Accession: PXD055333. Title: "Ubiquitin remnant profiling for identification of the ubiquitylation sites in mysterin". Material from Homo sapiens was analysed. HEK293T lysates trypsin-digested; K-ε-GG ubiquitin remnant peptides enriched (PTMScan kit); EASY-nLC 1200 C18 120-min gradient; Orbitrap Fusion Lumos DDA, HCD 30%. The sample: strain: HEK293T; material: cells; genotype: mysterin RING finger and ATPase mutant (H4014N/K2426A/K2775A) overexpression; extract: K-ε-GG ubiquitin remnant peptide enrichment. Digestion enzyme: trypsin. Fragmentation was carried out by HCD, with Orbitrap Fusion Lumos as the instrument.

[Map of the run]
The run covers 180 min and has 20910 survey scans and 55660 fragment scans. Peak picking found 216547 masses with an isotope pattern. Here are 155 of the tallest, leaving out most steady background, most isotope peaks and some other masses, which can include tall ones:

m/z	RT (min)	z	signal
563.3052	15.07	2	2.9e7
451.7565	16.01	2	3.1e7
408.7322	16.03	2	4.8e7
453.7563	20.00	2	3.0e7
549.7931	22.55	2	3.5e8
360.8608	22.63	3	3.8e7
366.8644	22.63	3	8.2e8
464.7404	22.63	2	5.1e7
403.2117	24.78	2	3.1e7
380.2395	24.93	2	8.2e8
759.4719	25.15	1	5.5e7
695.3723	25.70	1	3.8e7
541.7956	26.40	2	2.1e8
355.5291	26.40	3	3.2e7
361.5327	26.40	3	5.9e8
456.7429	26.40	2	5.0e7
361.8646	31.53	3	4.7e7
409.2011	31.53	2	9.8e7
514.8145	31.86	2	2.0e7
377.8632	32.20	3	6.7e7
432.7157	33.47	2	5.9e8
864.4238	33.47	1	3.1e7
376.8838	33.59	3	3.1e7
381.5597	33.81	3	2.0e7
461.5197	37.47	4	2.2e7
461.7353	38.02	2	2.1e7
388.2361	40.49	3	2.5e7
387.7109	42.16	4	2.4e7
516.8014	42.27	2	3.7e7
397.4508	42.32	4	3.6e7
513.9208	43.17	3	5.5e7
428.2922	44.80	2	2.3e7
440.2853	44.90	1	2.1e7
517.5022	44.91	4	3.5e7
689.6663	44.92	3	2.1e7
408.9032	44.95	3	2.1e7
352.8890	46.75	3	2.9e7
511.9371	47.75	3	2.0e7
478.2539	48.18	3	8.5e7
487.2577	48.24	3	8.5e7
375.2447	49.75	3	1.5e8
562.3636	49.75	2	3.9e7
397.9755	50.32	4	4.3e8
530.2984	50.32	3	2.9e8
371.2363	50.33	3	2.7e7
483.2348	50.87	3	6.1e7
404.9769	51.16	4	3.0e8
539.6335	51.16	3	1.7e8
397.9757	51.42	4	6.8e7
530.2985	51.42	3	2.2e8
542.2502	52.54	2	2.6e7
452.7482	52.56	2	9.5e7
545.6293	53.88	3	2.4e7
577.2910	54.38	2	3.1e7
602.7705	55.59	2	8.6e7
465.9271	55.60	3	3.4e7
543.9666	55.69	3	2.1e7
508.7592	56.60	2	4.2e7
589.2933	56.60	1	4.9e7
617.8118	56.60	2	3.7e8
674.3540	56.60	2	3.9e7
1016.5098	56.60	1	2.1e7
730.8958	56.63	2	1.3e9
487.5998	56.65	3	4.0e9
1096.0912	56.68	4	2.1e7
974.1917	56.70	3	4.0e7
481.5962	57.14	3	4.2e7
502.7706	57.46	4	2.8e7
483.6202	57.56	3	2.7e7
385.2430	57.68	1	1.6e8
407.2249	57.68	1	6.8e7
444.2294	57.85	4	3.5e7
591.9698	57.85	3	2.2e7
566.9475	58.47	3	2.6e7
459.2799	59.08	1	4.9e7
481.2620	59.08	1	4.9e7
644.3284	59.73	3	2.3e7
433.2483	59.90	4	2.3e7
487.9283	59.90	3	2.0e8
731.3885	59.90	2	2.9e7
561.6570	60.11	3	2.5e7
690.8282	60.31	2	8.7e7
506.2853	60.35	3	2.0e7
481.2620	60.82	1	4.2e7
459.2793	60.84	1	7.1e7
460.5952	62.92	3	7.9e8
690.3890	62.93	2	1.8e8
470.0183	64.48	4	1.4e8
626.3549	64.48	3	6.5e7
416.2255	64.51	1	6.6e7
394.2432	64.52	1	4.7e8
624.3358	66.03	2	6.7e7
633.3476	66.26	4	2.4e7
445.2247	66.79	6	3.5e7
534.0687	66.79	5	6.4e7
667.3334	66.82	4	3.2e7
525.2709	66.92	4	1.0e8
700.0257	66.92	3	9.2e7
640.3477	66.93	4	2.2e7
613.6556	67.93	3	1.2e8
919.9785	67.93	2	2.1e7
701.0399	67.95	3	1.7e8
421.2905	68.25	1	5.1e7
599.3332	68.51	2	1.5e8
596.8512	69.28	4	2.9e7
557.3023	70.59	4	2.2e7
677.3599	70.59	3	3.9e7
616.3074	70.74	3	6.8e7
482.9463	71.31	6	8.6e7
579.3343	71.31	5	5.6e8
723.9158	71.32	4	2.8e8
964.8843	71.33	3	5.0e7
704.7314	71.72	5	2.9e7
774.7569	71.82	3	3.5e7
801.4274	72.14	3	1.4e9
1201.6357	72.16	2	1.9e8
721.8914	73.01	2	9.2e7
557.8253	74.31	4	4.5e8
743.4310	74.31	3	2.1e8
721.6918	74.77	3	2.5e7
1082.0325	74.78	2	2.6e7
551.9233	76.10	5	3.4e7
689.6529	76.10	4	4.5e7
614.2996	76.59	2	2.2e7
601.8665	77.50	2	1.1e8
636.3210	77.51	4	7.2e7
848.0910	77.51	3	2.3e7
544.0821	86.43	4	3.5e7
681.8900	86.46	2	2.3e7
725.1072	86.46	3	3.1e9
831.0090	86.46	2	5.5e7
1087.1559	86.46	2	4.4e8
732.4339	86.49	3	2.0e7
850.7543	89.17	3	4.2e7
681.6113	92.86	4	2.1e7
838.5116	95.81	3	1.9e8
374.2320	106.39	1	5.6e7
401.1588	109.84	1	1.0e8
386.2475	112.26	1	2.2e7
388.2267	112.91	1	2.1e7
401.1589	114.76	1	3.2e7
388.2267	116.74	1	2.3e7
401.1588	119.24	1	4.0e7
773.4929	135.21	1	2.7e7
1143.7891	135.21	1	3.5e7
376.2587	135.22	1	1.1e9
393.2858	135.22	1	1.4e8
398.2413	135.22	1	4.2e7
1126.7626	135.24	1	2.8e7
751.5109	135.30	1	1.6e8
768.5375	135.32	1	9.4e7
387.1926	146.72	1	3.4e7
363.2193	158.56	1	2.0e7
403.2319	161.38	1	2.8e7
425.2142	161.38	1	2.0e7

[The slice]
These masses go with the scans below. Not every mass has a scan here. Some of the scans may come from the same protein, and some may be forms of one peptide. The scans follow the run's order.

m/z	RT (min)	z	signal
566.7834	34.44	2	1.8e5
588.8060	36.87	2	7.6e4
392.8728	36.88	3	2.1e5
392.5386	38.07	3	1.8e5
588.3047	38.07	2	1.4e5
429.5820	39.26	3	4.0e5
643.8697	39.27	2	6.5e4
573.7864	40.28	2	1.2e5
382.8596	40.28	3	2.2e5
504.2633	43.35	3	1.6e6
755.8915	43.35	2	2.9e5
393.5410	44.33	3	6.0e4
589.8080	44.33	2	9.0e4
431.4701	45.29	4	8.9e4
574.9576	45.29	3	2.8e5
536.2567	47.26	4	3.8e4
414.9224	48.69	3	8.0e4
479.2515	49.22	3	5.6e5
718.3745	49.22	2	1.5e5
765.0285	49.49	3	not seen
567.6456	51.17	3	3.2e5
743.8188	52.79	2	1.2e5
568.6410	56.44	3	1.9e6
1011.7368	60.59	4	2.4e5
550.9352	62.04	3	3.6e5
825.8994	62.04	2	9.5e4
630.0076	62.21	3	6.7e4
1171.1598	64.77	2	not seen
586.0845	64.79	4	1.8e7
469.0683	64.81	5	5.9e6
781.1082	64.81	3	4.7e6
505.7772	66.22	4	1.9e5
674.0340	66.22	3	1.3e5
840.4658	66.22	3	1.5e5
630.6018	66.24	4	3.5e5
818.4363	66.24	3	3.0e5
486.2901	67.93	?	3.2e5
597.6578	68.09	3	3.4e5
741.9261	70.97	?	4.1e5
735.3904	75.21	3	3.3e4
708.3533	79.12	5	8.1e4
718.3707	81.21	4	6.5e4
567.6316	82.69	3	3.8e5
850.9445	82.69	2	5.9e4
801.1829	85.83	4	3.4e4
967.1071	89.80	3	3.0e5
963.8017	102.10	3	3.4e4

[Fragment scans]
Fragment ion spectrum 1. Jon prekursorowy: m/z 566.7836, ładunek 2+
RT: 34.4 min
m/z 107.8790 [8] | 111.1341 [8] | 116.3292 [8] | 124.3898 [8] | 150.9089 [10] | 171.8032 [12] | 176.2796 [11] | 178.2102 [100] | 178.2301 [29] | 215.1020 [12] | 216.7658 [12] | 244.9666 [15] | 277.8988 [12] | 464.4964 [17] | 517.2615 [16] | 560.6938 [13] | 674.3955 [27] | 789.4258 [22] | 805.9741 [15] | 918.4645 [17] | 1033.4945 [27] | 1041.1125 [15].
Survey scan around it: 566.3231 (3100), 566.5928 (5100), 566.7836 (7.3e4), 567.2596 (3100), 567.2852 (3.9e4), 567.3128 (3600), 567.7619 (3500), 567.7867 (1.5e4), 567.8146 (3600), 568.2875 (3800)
Fragment matches: y8+ = 1033.4945, y7+ = 918.4645, b2+ = 215.1020
Candidates, best first:
#1 VDTQEK(gg)NGK (confidence 65%)
#2 VDTQEKNGK(gg) (confidence 25%)

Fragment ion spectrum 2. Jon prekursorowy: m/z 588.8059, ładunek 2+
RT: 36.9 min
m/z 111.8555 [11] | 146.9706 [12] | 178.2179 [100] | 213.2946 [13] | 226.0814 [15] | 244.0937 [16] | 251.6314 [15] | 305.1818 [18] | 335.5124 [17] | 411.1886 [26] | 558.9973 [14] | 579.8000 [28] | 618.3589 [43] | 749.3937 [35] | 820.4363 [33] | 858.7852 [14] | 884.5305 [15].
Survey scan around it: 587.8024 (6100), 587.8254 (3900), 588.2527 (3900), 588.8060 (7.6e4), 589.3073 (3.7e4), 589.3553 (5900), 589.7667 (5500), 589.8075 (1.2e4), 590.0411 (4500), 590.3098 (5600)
Fragment matches: y5+ = 618.3589, y6+ = 749.3937, y7+ = 820.4363, precursor-H2O++ = 579.8000, b4-NH3+ = 411.1886, y3+ = 305.1818, b2+ = 244.0937, b2-H2O+ = 226.0814
Candidates, best first:
#1 QDIAMAK(gg)SAK (confidence 95%)

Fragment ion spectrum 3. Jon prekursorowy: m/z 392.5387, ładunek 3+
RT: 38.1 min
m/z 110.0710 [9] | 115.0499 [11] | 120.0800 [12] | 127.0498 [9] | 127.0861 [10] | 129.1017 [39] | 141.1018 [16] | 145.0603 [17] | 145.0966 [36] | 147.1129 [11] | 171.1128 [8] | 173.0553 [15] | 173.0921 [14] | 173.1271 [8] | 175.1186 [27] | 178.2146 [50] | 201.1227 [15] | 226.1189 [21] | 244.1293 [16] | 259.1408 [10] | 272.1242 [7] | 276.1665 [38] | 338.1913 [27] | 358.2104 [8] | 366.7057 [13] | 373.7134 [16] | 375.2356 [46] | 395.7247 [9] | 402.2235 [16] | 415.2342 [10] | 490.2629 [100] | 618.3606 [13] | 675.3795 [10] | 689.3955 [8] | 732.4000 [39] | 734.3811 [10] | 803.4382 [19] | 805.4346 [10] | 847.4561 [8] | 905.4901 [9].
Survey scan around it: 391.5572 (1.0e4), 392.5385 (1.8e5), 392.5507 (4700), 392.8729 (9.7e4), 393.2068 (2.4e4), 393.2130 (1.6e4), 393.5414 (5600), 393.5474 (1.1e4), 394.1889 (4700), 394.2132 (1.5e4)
Fragment matches: y4+ = 490.2629, y3+ = 375.2356, y5+ = 732.4000, y2+ = 276.1665, TA-CO internal = 145.0966, y1+ = 175.1186, y6+ = 803.4382, a2+ = 145.0603, y6++ = 402.2235, a3+ = 244.1293, b2+ = 173.0553, VT internal = 201.1227, TA internal = 173.0921, y5++ = 366.7057, y2-NH3+ = 259.1408, y3-NH3+ = 358.2104, VT-CO internal = 173.1271, b3+ = 272.1242
Candidates, best first:
#1 DGVTAK(gg)DVTR (confidence 99%)

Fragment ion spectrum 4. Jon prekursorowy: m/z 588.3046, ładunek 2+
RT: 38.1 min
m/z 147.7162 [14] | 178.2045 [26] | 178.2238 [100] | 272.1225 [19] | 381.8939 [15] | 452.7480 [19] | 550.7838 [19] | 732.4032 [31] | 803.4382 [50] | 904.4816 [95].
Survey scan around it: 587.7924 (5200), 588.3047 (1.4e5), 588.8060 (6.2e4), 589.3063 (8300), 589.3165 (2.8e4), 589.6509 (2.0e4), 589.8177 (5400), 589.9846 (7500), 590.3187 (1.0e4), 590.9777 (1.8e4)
Same neutral mass as scan 3, in a different charge state and at about the same time. Shared peaks include that scan's b3+, y5+ and y6+.
Fragment matches: y7+ = 904.4816, y6+ = 803.4382, y5+ = 732.4032, b3+ = 272.1225, y7++ = 452.7480
Candidates, best first:
#1 DGVTAK(gg)DVTR (confidence 90%)

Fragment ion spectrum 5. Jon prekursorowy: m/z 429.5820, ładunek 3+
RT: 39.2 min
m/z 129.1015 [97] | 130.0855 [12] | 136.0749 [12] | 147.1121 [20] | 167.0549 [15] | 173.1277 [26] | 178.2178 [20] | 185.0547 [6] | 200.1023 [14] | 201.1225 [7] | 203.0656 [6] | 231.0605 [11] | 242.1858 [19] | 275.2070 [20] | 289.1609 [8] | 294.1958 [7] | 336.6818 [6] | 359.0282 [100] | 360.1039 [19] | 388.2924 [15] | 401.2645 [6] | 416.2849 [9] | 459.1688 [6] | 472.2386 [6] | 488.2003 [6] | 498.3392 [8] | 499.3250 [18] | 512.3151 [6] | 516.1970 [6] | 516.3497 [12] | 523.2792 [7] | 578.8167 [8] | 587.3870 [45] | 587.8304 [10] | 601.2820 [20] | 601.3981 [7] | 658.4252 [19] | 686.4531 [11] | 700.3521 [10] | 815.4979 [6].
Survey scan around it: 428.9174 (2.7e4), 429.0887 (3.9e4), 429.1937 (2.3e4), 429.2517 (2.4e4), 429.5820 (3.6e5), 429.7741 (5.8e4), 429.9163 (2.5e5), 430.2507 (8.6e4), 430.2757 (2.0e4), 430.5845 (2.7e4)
Fragment matches: y1-H2O+ = 129.1015, y5+ = 587.3870, y1+ = 147.1121, b5+ = 601.2820, y2+ = 275.2070, DDE internal = 360.1039, b2+ = 242.1858, y4-NH3+ = 499.3250, y3+ = 388.2924, y4+ = 516.3497, y1-NH3+ = 130.0855, y6+ = 686.4531, b6+ = 700.3521, y4-H2O+ = 498.3392, y10-NH3++ = 578.8167, y9++ = 523.2792, y5++ = 294.1958, KDDE internal = 488.2003, y7+ = 815.4979, b4+ = 472.2386, DDEV internal = 459.1688
Candidates, best first:
#1 LKDDEVAQLKK (confidence 99%)

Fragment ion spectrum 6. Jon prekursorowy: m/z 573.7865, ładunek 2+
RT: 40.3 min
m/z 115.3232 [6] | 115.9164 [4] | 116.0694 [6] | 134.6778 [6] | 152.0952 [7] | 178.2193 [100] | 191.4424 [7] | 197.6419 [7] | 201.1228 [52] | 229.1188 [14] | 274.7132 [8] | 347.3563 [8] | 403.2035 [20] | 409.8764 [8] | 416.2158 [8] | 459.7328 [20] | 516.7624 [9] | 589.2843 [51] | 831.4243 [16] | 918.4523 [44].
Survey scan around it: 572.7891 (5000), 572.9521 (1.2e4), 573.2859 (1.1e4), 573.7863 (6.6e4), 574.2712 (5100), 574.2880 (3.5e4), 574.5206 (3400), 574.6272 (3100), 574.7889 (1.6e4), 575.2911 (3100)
Fragment matches: a2+ = 201.1228, y4+ = 589.2843, y6+ = 918.4523, y6++ = 459.7328, y3+ = 403.2035, y5+ = 831.4243, b2+ = 229.1188, y5++ = 416.2158
Candidates, best first:
#1 DISK(gg)WNNR (confidence 99%)

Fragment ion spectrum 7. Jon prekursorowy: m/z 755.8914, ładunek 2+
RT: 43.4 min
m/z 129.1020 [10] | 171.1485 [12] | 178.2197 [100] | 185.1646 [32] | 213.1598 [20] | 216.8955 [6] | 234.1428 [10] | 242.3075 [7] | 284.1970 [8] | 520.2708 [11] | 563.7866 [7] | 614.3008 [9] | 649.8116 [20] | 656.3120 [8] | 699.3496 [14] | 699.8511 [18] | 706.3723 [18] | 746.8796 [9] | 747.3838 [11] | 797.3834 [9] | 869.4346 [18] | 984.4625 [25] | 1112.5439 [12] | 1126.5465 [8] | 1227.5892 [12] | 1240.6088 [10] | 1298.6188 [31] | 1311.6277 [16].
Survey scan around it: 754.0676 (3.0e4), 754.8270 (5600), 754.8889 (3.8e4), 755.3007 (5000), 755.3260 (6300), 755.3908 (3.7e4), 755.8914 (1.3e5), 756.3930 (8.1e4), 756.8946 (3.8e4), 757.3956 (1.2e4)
Fragment matches: a2+ = 185.1646, y12+ = 1298.6188, y9+ = 984.4625, y12++ = 649.8116, b2+ = 213.1598, y7+ = 706.3723, y8+ = 869.4346, y13++ isotope = 699.8511, y13++ = 699.3496, y11+ = 1227.5892, y10+ = 1112.5439, precursor-NH3++ = 747.3838, y5+ = 520.2708, y1-H2O+ = 129.1020, y2+ = 234.1428, precursor-H2O++ = 746.8796, y11++ = 614.3008, b3+ = 284.1970
Candidates, best first:
#1 IVADKDYSVTANSK (confidence 99%)

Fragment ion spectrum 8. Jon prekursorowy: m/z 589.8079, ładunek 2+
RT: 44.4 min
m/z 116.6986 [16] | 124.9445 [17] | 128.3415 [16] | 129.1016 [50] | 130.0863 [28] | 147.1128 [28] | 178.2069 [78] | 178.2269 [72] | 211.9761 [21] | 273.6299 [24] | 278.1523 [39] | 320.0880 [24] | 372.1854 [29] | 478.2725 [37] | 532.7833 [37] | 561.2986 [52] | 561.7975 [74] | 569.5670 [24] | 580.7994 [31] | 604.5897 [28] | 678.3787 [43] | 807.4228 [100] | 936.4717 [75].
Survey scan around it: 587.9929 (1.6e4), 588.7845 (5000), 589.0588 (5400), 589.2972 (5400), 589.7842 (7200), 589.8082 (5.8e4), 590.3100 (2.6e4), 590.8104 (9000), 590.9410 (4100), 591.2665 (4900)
Fragment matches: y7+ = 807.4228, y8+ = 936.4717, y1-H2O+ = 129.1016, y6+ = 678.3787, y2+ = 278.1523, y4+ = 478.2725, precursor-H2O++ = 580.7994, b2+ = 372.1854, y1-NH3+ = 130.0863, y1+ = 147.1128
Candidates, best first:
#1 K(gg)EESISLMK (confidence 99%)

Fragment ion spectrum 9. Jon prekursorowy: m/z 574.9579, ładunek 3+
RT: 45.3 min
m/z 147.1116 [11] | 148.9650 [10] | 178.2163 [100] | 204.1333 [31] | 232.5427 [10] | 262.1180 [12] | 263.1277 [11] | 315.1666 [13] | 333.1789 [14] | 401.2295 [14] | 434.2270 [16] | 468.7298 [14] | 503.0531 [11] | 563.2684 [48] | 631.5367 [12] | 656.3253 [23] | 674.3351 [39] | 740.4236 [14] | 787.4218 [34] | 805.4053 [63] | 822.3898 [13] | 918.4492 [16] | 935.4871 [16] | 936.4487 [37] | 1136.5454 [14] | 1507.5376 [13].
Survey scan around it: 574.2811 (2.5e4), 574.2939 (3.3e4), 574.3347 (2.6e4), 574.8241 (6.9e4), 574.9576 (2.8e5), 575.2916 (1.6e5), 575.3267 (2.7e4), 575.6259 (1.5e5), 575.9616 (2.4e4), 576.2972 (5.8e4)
Fragment matches: y6+ = 805.4053, y5+ = 563.2684, b6+ = 674.3351, y7+ = 936.4487, b7+ = 787.4218, y2+ = 204.1333, b6-H2O+ = 656.3253, y4+ = 434.2270, b8+ = 918.4492, y3+ = 333.1789, y7++ = 468.7298, y9+ = 1136.5454, y3-H2O+ = 315.1666, y1+ = 147.1116
Candidates, best first:
#1 KEESISLMK(gg)ETEGK (confidence 99%)

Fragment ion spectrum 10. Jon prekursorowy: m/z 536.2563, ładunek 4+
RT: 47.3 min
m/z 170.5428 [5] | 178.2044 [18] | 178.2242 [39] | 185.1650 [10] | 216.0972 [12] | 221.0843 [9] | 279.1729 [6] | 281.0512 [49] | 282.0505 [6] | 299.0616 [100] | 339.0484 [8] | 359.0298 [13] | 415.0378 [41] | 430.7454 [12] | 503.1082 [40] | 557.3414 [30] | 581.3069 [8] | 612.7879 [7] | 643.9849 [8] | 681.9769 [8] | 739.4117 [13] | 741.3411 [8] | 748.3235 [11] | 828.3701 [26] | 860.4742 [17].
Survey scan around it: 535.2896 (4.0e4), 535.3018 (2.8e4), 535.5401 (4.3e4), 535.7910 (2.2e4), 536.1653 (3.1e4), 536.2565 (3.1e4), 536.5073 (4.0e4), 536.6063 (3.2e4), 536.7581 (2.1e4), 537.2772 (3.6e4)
Fragment matches: y7+ = 828.3701, y5+ = 581.3069, y6+ = 741.3411, y10++ = 612.7879
Candidates, best first:
#1 VAFERGEEPGK(gg)SC(cam)GYSVR (confidence 60%)

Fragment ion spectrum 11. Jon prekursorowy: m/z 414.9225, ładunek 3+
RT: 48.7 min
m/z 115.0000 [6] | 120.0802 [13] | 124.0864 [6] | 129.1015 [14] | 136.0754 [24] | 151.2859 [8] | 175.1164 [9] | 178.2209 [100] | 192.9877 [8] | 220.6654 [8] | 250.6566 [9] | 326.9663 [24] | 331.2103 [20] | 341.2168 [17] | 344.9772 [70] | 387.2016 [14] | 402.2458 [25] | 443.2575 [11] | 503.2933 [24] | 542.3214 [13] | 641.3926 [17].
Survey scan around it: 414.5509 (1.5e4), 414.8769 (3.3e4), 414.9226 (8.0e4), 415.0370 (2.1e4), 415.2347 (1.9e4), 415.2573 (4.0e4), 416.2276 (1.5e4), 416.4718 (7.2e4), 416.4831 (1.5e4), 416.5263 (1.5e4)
Fragment matches: y4+ = 402.2458, y5+ = 503.2933, y3+ = 331.2103, b5+ = 641.3926, b4+ = 542.3214, b3+ = 443.2575, y1+ = 175.1164
Candidates, best first:
#1 SK(gg)IVVVTAGVR (confidence 99%)

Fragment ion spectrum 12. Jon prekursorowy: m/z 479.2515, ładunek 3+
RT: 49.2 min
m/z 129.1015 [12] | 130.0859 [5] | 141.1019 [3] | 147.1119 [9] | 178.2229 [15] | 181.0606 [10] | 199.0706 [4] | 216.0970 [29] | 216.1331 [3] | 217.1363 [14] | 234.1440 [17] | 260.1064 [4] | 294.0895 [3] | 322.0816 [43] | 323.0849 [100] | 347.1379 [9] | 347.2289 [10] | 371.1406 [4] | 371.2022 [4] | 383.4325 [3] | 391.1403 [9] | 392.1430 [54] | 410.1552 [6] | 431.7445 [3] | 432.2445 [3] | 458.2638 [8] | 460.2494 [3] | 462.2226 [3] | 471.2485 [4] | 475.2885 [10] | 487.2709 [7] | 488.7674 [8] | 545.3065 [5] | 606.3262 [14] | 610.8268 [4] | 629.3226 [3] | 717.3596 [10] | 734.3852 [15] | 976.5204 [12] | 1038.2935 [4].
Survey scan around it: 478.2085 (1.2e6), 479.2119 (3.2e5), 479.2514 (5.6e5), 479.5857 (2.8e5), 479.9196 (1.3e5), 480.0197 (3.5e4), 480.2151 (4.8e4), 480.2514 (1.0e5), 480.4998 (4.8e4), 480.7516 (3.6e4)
Fragment matches: b2+ = 216.0970, y2+ = 234.1440, y6+ = 734.3852, y5+ = 606.3262, y7+ = 976.5204, y1-H2O+ = 129.1015, y6-NH3+ = 717.3596, y3+ = 347.2289, y4+ = 475.2885, b3+ = 347.1379, y1+ = 147.1119, y7++ = 488.7674, y4-NH3+ = 458.2638, MLK(gg) internal = 487.2709, y8++ = 545.3065, y1-NH3+ = 130.0859, b2-NH3+ = 199.0706, y9++ = 610.8268, y2-H2O+ = 216.1331
Candidates, best first:
#1 SQMLK(gg)QMQLSK (confidence 99%)

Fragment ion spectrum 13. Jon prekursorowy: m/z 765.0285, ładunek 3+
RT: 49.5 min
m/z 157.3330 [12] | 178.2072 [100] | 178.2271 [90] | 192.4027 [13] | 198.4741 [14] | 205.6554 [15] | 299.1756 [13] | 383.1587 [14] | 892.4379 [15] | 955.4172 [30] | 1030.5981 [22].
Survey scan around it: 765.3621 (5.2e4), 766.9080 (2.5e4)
Fragment matches: y8+ = 955.4172, b3+ = 299.1756
Candidates, best first:
#1 NALIHK(gg)SSVNC(cam)PFSSQDM(ox)K (confidence 60%)

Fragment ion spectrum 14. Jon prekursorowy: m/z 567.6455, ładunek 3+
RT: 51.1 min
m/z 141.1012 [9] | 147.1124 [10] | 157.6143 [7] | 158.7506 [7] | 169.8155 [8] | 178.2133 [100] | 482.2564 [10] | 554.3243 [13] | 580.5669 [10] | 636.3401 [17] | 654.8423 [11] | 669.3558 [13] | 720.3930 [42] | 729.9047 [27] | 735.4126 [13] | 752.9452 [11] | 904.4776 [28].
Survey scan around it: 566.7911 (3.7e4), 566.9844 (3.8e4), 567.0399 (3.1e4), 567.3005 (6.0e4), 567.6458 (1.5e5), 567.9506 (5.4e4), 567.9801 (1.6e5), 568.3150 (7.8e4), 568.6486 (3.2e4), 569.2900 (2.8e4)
Fragment matches: y6+ = 720.3930, y8+ = 904.4776, b4+ = 554.3243, b5+ = 669.3558, b11++ = 654.8423, y1+ = 147.1124
Candidates, best first:
#1 K(gg)PTLDKPSPETFVK (confidence 98%)

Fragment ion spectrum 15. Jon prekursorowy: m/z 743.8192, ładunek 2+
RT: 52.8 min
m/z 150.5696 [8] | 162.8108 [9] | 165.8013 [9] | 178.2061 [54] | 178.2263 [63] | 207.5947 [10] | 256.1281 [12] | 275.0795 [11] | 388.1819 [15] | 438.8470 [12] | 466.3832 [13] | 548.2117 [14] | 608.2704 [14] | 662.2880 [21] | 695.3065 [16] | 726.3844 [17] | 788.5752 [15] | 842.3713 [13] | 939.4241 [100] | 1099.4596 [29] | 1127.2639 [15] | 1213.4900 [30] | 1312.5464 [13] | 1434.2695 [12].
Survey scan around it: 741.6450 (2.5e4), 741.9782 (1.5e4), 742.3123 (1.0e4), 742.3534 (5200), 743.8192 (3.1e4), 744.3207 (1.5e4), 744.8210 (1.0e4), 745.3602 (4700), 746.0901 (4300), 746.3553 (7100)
Fragment matches: y8+ = 939.4241, y10+ = 1213.4900, y9+ = 1099.4596, y6+ = 695.3065, b4+ = 388.1819, b5+ = 548.2117, y5+ = 608.2704, y11+ = 1312.5464, y7+ = 842.3713, b3-H2O+ = 256.1281, NC(cam) internal = 275.0795
Candidates, best first:
#1 SSVNC(cam)PFSSQDMK (confidence 99%)

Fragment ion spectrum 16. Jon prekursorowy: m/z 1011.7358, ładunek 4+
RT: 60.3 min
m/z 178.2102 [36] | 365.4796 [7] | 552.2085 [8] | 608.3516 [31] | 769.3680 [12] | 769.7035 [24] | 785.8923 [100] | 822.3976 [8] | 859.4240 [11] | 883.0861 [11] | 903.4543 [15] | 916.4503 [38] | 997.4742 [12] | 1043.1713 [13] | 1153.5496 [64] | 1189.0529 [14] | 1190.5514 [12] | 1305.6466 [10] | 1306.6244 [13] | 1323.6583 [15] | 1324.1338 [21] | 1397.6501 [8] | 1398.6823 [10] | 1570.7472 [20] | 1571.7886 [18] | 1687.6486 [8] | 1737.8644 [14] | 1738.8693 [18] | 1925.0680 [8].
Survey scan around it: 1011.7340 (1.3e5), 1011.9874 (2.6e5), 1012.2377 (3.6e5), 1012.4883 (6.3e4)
Fragment matches: -
Candidates, best first: no peptide assigned

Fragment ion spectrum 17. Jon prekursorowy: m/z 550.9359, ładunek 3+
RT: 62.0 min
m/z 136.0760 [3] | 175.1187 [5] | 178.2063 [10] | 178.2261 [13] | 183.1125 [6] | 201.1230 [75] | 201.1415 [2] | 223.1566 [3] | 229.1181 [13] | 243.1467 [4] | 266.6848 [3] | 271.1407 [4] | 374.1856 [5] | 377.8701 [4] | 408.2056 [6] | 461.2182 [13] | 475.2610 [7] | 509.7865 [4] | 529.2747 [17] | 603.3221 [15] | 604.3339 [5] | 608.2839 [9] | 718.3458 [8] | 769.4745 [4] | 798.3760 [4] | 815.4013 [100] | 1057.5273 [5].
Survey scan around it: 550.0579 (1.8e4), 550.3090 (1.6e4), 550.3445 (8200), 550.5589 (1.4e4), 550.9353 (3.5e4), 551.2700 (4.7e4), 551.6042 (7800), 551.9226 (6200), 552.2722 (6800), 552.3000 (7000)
Fragment matches: y7+ = 815.4013, a2+ = 201.1230, y8++ = 529.2747, y5+ = 603.3221, SMK(gg) internal = 461.2182, b2+ = 229.1181, FSMK(gg) internal = 608.2839, y6+ = 718.3458, y4+ = 475.2610, y7++ = 408.2056, y1+ = 175.1187, y8+ = 1057.5273, MK(gg) internal = 374.1856, y7-NH3+ = 798.3760
Candidates, best first:
#1 DLFSMK(gg)PDQSNVR (confidence 99%)

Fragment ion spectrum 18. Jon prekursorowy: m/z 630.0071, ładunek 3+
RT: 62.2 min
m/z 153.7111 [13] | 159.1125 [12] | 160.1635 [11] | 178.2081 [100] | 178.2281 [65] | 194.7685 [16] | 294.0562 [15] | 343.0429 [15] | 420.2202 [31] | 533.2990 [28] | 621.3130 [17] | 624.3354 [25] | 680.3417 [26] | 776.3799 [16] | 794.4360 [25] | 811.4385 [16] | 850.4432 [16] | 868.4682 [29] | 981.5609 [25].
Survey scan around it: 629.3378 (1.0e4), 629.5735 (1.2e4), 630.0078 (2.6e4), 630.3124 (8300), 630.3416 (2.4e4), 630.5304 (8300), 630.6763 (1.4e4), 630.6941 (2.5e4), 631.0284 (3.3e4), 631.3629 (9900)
Fragment matches: y4+ = 420.2202, b9+ = 868.4682, y5+ = 533.2990, y6+ = 680.3417, precursor-NH3+++ = 624.3354, b10+ = 981.5609, b8+ = 811.4385, b9-H2O+ = 850.4432
Candidates, best first:
#1 QISRPSAAGINLM(ox)IGSTR (confidence 90%)

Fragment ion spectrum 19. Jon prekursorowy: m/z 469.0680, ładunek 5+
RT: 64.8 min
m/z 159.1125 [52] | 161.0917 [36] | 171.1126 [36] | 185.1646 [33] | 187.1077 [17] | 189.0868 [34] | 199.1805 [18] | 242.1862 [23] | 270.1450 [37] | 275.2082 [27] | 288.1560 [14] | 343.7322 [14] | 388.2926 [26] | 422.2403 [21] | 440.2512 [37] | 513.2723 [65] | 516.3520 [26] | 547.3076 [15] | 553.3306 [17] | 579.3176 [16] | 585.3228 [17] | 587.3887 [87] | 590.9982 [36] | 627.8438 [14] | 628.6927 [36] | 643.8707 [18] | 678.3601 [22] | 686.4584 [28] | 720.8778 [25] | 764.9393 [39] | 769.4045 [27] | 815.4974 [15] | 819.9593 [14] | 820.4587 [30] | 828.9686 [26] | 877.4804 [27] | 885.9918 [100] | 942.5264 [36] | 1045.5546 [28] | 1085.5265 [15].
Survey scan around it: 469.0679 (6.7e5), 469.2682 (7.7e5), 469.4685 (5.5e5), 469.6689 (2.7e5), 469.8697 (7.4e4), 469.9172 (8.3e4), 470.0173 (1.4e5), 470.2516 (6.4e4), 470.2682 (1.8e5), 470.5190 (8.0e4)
Compared with scan 5, the neutral mass is about 1054.58 Da heavier. Shared peaks include that scan's y2+, y3+, y4+, y5+, y6+ and y7+.
Fragment matches: y14++ = 885.9918, y5+ = 587.3887, SV-CO internal = 159.1125, y12++ = 764.9393, b5-H2O+ = 440.2512, TSV-H2O internal = 270.1450, y15++ = 942.5264, y15+++ = 628.6927, TS-CO internal = 161.0917, b2+ = 171.1126, y14+++ = 590.9982, TS internal = 189.0868, y13-NH3++ = 820.4587, y9+ = 1045.5546, y6+ = 686.4584, y14-NH3++ = 877.4804, y2+ = 275.2082, y3+ = 388.2926, y4+ = 516.3520, y13++ = 828.9686, LK internal = 242.1862, y11++ = 643.8707, SV internal = 187.1077, b6-H2O+ = 553.3306, y7+ = 815.4974, y13-H2O++ = 819.9593, y6++ = 343.7322, TSV internal = 288.1560
Candidates, best first:
#1 GLTSVINQK(gg)LKDDEVAQLKK (confidence 98%)

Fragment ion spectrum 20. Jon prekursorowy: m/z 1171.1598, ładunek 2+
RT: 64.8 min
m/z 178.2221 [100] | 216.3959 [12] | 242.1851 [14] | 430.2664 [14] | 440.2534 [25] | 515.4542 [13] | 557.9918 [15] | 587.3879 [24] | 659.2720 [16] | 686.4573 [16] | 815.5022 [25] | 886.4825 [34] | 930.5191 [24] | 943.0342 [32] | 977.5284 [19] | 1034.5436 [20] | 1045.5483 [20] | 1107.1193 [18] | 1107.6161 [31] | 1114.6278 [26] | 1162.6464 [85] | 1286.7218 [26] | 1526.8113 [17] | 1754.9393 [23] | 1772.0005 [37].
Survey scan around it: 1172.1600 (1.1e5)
Same neutral mass as scan 19, at another charge and at about the same time. Shared peaks include that scan's y5+, y6+, y7+ and y9+.
Fragment matches: precursor-NH3++ = 1162.6464, y11+ = 1286.7218, b5-H2O+ = 440.2534, y7+ = 815.5022, y8+ = 930.5191, y5+ = 587.3879, b15+ = 1754.9393, y9+ = 1045.5483, b17++ = 977.5284, b13+ = 1526.8113, y6+ = 686.4573, LK internal = 242.1851
Candidates, best first:
#1 GLTSVINQK(gg)LKDDEVAQLKK (confidence 70%)
#2 GLTSVINQKLK(gg)DDEVAQLKK (confidence 20%)

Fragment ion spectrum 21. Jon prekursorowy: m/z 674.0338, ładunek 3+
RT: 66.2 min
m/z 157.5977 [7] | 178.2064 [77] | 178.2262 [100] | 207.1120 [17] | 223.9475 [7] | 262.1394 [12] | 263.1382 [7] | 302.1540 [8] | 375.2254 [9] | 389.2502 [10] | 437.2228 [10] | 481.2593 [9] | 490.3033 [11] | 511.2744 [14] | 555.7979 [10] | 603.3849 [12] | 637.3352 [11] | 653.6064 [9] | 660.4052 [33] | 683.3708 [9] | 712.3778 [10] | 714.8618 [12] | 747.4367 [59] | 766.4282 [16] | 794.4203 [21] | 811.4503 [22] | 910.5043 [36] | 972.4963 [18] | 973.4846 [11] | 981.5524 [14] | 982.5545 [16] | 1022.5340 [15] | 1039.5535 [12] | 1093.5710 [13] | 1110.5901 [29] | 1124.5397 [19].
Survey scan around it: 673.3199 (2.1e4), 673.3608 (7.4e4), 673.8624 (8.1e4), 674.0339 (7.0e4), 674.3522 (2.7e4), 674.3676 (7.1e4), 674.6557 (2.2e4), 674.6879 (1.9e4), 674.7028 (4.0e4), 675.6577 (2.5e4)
Fragment matches: y6+ = 747.4367, b8+ = 910.5043, y5+ = 660.4052, b10+ = 1110.5901, b7+ = 811.4503, b7-NH3+ = 794.4203, y8+ isotope = 982.5545, b9-NH3+ = 1022.5340, y8+ = 981.5524, b9-H2O++ = 511.2744, b10-NH3+ = 1093.5710, b9+ = 1039.5535, y4+ = 603.3849, y3+ = 490.3033, b11++ = 637.3352, b6+ = 712.3778, b10++ = 555.7979, y2+ = 389.2502, y12++ = 683.3708
Candidates, best first:
#1 QLYHLGVVEAYSGLTK(gg)K (confidence 95%)

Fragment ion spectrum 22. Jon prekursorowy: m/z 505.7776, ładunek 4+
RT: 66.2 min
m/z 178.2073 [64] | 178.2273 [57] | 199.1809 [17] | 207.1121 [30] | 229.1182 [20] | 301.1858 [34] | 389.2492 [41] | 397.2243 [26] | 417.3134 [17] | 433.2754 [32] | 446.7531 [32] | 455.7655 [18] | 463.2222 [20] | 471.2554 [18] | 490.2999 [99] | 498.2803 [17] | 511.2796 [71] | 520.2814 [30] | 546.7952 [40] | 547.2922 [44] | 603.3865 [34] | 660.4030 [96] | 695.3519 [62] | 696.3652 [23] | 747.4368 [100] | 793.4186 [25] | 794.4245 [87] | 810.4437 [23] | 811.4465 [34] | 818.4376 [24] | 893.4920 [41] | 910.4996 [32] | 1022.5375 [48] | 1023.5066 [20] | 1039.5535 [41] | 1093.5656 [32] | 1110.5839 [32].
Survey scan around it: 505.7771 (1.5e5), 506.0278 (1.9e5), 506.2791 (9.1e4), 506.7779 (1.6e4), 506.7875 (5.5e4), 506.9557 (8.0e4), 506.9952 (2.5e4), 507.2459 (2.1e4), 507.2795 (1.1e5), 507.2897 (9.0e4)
The same neutral mass as scan 21, at another charge and at about the same time. The peaks in common include that scan's b8+, b9+, b10+, y2+, y3+, y4+, y5+ and y6+.
Fragment matches: y6+ = 747.4368, y3+ = 490.2999, y5+ = 660.4030, b7-NH3+ = 794.4245, b9-H2O++ = 511.2796, b6-NH3+ = 695.3519, b9-NH3+ = 1022.5375, b10-NH3++ = 547.2922, b8-NH3+ = 893.4920, y2+ = 389.2492, b9+ = 1039.5535, b10-H2O++ = 546.7952, b7+ = 811.4465, y4+ = 603.3865, b8-H2O++ = 446.7531, b10-NH3+ = 1093.5656, b10+ = 1110.5839, b8+ = 910.4996, b9++ = 520.2814, b7-H2O++ = 397.2243, VE internal = 229.1182, b8++ = 455.7655
Candidates, best first:
#1 QLYHLGVVEAYSGLTK(gg)K (confidence 98%)

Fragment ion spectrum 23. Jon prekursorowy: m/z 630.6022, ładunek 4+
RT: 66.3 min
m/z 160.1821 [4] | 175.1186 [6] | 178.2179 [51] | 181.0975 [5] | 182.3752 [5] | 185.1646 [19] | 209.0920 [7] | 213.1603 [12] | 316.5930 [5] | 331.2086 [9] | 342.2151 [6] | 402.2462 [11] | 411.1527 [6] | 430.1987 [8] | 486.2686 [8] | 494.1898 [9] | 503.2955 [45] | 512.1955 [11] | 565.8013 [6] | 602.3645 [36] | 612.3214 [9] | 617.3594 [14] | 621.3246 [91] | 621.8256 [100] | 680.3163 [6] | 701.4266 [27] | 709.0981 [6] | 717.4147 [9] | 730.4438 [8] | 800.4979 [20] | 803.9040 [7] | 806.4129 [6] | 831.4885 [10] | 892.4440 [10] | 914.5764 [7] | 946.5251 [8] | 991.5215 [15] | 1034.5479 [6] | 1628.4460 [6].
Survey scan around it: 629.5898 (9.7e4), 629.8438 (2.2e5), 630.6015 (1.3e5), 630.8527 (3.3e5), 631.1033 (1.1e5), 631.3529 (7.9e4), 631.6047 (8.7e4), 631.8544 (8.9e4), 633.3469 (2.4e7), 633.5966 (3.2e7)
Compared with scan 11, this peptide measures about 1276.63 Da heavier. The peaks in common include that scan's y1+, y3+, y4+ and y5+.
Fragment matches: y5+ = 503.2955, y6+ = 602.3645, y7+ = 701.4266, y8+ = 800.4979, a2+ = 185.1646, b9+ = 991.5215, b2+ = 213.1603, y4+ = 402.2462, b8+ = 892.4440, y3+ = 331.2086, y5-NH3+ = 486.2686, b14++ = 803.9040, y1+ = 175.1186, y7-H2O++ = 342.2151
Candidates, best first:
#1 IVADKDYSVTANSK(gg)IVVVTAGVR (confidence 98%)

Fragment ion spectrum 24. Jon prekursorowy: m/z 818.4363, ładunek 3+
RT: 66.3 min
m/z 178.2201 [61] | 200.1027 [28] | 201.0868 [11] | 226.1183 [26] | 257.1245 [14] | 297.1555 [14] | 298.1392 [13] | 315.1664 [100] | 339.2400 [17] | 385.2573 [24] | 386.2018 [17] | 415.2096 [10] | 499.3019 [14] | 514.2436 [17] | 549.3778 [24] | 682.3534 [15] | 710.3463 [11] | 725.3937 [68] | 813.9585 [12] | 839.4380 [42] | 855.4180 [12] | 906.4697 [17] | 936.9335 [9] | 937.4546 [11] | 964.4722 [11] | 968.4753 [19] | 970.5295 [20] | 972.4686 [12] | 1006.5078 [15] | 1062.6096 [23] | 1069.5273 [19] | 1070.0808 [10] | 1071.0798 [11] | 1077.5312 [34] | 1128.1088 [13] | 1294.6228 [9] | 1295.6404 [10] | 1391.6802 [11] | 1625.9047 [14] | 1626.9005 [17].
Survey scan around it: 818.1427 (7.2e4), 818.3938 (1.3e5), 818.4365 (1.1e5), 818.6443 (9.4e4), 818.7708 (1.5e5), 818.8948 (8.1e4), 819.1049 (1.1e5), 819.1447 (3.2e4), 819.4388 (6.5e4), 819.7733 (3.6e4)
Fragment matches: y3+ = 315.1664, b2+ = 200.1027, PLKPL internal = 549.3778, b10+ = 1062.6096, b18++ = 970.5295, PLK internal = 339.2400, b5+ = 514.2436, y4+ = 386.2018, y7+ = 682.3534, y3-H2O+ = 297.1555, b3+ = 257.1245, y3-NH3+ = 298.1392, y13+ = 1391.6802, y2-NH3+ = 201.0868, PPSAK(gg)D internal = 710.3463, b20++ = 1070.0808, y12+ = 1294.6228
Candidates, best first:
#1 AQGWAPLKPLPPSAK(gg)DPAQAPQA (confidence 90%)

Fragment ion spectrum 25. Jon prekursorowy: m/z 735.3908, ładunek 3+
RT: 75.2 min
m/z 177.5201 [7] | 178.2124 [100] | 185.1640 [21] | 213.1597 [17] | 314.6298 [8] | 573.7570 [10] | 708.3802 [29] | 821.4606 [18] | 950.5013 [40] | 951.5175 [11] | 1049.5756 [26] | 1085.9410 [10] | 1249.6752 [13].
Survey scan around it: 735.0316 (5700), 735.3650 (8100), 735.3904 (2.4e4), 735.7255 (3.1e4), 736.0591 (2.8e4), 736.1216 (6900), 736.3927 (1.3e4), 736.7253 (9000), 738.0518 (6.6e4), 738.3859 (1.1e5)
Fragment matches: y6+ = 950.5013, y4+ = 708.3802, y7+ = 1049.5756, a2+ = 185.1640, y5+ = 821.4606, b2+ = 213.1597, y9+ = 1249.6752
Candidates, best first:
#1 LVEDNPSSLSLVEIYK(gg)QR (confidence 90%)

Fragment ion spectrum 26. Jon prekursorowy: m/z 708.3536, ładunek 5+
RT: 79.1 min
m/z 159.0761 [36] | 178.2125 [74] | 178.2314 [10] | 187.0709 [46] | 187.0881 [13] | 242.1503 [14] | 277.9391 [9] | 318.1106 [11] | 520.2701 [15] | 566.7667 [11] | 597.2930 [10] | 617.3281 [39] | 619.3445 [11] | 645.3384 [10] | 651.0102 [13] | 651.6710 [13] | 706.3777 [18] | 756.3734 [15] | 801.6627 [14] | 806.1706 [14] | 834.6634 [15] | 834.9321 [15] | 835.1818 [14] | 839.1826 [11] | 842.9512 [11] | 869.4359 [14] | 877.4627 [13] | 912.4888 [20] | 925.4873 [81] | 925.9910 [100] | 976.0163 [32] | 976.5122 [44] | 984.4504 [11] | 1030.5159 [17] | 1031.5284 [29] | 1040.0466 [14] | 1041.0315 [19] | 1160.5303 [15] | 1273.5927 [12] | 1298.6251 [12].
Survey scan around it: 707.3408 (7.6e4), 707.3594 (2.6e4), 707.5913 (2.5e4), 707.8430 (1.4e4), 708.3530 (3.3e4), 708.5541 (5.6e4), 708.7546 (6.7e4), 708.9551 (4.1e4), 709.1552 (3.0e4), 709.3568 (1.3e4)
Relative to scan 7, the neutral mass is about 2026.96 Da heavier. Shared peaks include scan 7's y5+, y7+, y8+, y9+ and y12+.
Fragment matches: y16++ isotope = 925.9910, y16++ = 925.4873, b2+ = 187.0709, y17++ isotope = 976.5122, y16+++ = 617.3281, a2+ = 159.0761, y17++ = 976.0163, y18-NH3++ = 1031.5284, y7+ = 706.3777, y27+++ = 1030.5159, y5+ = 520.2701, y18++ = 1040.0466, LQ internal = 242.1503, y8+ = 869.4359, y17+++ = 651.0102, y12+ = 1298.6251, y9+ = 984.4504, b3+ = 318.1106, y6+ = 619.3445
Candidates, best first:
#1 GEMMDLQHGSLFLQTPK(gg)IVADKDYSVTANSK (confidence 80%)
#2 GEMMDLQHGSLFLQTPKIVADK(gg)DYSVTANSK (confidence 10%)

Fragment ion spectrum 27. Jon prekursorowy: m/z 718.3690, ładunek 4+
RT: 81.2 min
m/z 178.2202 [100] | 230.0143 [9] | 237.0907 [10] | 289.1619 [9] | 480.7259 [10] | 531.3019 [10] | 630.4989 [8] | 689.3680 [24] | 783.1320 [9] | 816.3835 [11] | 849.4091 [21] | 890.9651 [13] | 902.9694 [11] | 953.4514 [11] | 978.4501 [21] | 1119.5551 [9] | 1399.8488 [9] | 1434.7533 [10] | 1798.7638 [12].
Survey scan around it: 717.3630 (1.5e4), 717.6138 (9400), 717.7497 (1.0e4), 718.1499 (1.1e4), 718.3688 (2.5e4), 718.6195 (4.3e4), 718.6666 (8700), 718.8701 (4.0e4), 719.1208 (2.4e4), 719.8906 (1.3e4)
Fragment matches: y6+ = 689.3680, y7+ = 849.4091, y8+ = 978.4501, y15++ = 902.9694, b8+ = 953.4514, y4+ = 531.3019, y8-H2O++ = 480.7259, y3+ = 289.1619
Candidates, best first:
#1 GKEFEFSQLPLKVEFLEC(cam)SAK(gg)GGR (confidence 90%)

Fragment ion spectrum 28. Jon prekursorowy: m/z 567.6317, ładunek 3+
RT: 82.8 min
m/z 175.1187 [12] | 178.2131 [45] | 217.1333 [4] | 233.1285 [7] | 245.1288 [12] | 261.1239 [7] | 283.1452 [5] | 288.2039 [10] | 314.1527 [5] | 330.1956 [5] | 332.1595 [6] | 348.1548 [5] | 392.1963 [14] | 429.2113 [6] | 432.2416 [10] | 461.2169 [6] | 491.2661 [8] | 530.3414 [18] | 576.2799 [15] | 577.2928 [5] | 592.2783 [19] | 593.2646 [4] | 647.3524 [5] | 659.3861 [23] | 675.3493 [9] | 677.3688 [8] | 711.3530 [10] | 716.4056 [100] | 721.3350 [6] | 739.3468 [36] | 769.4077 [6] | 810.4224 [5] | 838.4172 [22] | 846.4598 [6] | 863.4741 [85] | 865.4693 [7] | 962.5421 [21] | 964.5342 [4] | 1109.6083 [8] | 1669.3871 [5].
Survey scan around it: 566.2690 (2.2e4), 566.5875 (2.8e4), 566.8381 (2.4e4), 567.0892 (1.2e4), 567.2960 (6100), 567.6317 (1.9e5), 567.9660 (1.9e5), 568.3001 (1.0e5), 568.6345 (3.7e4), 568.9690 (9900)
Fragment matches: y5+ = 716.4056, y6+ = 863.4741, b6+ = 739.3468, y4+ = 659.3861, b7+ = 838.4172, y7+ = 962.5421, b5+ = 592.2783, y3+ = 530.3414, FGEK(gg) internal = 576.2799, PFF internal = 392.1963, PF internal = 245.1288, y1+ = 175.1187, y6++ = 432.2416, y2+ = 288.2039, a6+ = 711.3530, PSPFFV internal = 675.3493, y10++ = 677.3688, y8+ = 1109.6083, PFFV internal = 491.2661, b2+ = 261.1239, a2+ = 233.1285, SPF internal = 332.1595, GEK(gg) internal = 429.2113, y12++ = 769.4077, b6-H2O+ = 721.3350, a7+ = 810.4224, SPF-H2O internal = 314.1527, y4++ = 330.1956, b3+ = 348.1548, PF-CO internal = 217.1333
Candidates, best first:
#1 YPSPFFVFGEK(gg)IR (confidence 99%)

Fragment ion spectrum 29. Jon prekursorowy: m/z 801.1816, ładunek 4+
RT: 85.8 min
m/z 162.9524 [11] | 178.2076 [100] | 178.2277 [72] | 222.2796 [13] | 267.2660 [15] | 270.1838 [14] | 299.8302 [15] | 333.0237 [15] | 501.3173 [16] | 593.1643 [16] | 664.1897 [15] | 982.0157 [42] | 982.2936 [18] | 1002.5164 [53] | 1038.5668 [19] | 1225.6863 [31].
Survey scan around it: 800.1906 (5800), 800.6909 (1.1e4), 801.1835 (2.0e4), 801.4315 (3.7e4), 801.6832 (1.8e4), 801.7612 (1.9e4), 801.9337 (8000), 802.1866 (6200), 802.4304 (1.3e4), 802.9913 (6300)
Fragment matches: y19++ = 982.0157, y12+ = 1225.6863, y20++ = 1038.5668, y4+ = 501.3173, b3+ = 270.1838
Candidates, best first:
#1 VGLVASQK(gg)NDLDAVALMHPDGSAVVVVLNR (confidence 60%)

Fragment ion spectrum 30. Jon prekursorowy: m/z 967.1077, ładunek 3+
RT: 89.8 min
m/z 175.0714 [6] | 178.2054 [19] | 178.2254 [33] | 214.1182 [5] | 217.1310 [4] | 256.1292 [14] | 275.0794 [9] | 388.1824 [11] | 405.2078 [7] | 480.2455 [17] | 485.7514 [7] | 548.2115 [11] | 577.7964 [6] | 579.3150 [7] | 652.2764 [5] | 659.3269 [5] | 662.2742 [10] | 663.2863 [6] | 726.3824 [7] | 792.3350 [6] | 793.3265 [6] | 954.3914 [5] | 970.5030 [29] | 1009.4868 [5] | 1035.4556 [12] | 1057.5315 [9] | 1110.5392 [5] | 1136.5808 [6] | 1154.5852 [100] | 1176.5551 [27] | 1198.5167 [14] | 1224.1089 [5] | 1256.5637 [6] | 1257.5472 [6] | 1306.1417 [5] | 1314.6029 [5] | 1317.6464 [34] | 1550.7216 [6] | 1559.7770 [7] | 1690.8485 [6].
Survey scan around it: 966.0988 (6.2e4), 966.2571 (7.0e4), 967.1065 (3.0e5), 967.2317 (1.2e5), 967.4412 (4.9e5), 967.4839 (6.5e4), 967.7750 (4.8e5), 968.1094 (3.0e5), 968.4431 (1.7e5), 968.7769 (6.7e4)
Fragment matches: y10+ = 1154.5852, y11+ = 1317.6464, y8+ = 970.5030, y19++ = 1176.5551, y4+ = 480.2455, b3-H2O+ = 256.1292, b4+ = 388.1824, b5+ = 548.2115, PFSSQD internal = 662.2742, NC(cam) internal = 275.0794, y9+ = 1057.5315, y5+ = 579.3150, y12+ = 1559.7770, y8++ = 485.7514, y6+ = 726.3824, y13+ = 1690.8485, b2+ = 175.0714, y20++ = 1256.5637, y10-H2O+ = 1136.5808, y10++ = 577.7964, b7+ = 792.3350, DMK(gg)Y internal = 652.2764, VN internal = 214.1182, y11++ = 659.3269
Candidates, best first:
#1 SSVNC(cam)PFSSQDMK(gg)YPSPFFVFGEK (confidence 99%)

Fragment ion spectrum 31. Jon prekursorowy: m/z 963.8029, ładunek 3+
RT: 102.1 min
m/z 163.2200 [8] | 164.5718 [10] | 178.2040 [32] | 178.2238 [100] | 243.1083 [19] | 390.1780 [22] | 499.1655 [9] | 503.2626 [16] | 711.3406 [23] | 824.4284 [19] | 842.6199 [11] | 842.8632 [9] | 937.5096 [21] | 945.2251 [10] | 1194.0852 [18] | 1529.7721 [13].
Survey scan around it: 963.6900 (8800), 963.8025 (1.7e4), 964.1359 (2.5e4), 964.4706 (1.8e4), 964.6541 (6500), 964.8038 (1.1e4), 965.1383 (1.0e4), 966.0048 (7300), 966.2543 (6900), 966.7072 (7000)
Fragment matches: y7+ = 711.3406, b3+ = 390.1780, y9+ = 937.5096, b2+ = 243.1083, y8+ = 824.4284, y20++ = 1194.0852, b4+ = 503.2626
Candidates, best first:
#1 NQFIPC(cam)MDK(gg)LFDESILIGSGYTAR (confidence 90%)

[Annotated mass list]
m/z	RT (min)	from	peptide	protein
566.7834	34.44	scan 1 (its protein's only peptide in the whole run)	VDTQEK(gg)NGK (site uncertain)	SHE (rests on one peptide)
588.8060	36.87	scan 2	QDIAMAK(gg)SAK	SRPRB
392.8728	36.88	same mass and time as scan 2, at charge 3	QDIAMAK(gg)SAK	SRPRB
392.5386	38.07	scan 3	DGVTAK(gg)DVTR	AMD1
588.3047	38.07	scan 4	DGVTAK(gg)DVTR	AMD1
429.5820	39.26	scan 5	LKDDEVAQLKK	LDHB
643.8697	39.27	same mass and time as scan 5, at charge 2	LKDDEVAQLKK	LDHB
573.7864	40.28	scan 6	DISK(gg)WNNR	ARL6IP5
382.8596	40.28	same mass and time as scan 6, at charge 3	DISK(gg)WNNR	ARL6IP5
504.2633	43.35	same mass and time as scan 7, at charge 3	IVADKDYSVTANSK	LDHB
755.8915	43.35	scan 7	IVADKDYSVTANSK	LDHB
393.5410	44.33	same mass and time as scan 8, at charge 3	K(gg)EESISLMK	SMC3
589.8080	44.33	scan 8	K(gg)EESISLMK	SMC3
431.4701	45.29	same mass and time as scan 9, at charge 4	KEESISLMK(gg)ETEGK	SMC3
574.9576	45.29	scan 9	KEESISLMK(gg)ETEGK	SMC3
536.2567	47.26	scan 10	VAFERGEEPGK(gg)SC(cam)GYSVR (uncertain)	DHX9, if the peptide is right
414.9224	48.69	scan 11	SK(gg)IVVVTAGVR	LDHB
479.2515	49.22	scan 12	SQMLK(gg)QMQLSK	SLC12A7
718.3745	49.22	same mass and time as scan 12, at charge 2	SQMLK(gg)QMQLSK	SLC12A7
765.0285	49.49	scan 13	NALIHK(gg)SSVNC(cam)PFSSQDM(ox)K (uncertain)	DHX9, if the peptide is right
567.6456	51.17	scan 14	K(gg)PTLDKPSPETFVK	HSD17B12
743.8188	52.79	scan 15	SSVNC(cam)PFSSQDMK	DHX9
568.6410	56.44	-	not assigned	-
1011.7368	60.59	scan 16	not assigned	-
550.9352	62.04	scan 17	DLFSMK(gg)PDQSNVR	SLC12A7
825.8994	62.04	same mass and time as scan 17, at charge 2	DLFSMK(gg)PDQSNVR	SLC12A7
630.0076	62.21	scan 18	QISRPSAAGINLM(ox)IGSTR	DHX9
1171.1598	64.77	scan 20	GLTSVINQK(gg)LKDDEVAQLKK (site uncertain)	LDHB
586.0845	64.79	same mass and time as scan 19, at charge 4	GLTSVINQK(gg)LKDDEVAQLKK	LDHB
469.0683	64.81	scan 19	GLTSVINQK(gg)LKDDEVAQLKK	LDHB
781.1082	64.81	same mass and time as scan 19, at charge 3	GLTSVINQK(gg)LKDDEVAQLKK	LDHB
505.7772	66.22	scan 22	QLYHLGVVEAYSGLTK(gg)K	DHX9
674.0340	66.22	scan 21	QLYHLGVVEAYSGLTK(gg)K	DHX9
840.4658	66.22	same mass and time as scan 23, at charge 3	IVADKDYSVTANSK(gg)IVVVTAGVR	LDHB
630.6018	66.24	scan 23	IVADKDYSVTANSK(gg)IVVVTAGVR	LDHB
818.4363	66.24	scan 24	AQGWAPLKPLPPSAK(gg)DPAQAPQA	CPNE1
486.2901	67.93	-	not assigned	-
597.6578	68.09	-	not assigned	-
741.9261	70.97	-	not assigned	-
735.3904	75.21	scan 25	LVEDNPSSLSLVEIYK(gg)QR	TRRAP
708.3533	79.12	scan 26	GEMMDLQHGSLFLQTPK(gg)IVADKDYSVTANSK (site uncertain)	LDHB
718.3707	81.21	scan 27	GKEFEFSQLPLKVEFLEC(cam)SAK(gg)GGR	SRPRB
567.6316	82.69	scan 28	YPSPFFVFGEK(gg)IR	DHX9
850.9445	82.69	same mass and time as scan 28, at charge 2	YPSPFFVFGEK(gg)IR	DHX9
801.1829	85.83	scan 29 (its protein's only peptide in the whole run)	VGLVASQK(gg)NDLDAVALMHPDGSAVVVVLNR (uncertain)	GBA1, if the peptide is right (rests on one peptide)
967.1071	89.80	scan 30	SSVNC(cam)PFSSQDMK(gg)YPSPFFVFGEK	DHX9
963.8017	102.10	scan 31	NQFIPC(cam)MDK(gg)LFDESILIGSGYTAR	TRRAP

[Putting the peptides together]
- Scans 2 and 27: 2 peptides of Signal recognition particle receptor subunit beta (SRPRB, Q9Y5M8). These scans cover residues 182-191 and 229-252 of its 271 residues.
- Scans 5, 7, 11, 19, 20, 23 and 26: 6 peptides of L-lactate dehydrogenase B chain (LDHB, P07195). These scans cover residues 61-100 and 300-319 of its 334 residues.
- Scans 8 and 9: 2 peptides of Structural maintenance of chromosomes protein 3 (SMC3, Q9UQE7). These scans cover residues 172-185 of its 1217 residues.
- Scans 12 and 17: 2 peptides of Solute carrier family 12 member 7 (SLC12A7, Q9Y666). These scans cover residues 933-943 and 1003-1015 of its 1083 residues.
- Scans 15, 18, 21, 22, 28 and 30: 5 peptides of ATP-dependent RNA helicase A (DHX9, Q08211). These scans cover residues 249-265, 1025-1050 and 1137-1154 of its 1270 residues. Scans 10 and 13 may belong here too.
- Scans 25 and 31: 2 peptides of Transformation/transcription domain-associated protein (TRRAP, Q9Y4A5). These scans cover residues 345-368 and 3583-3600 of its 3859 residues.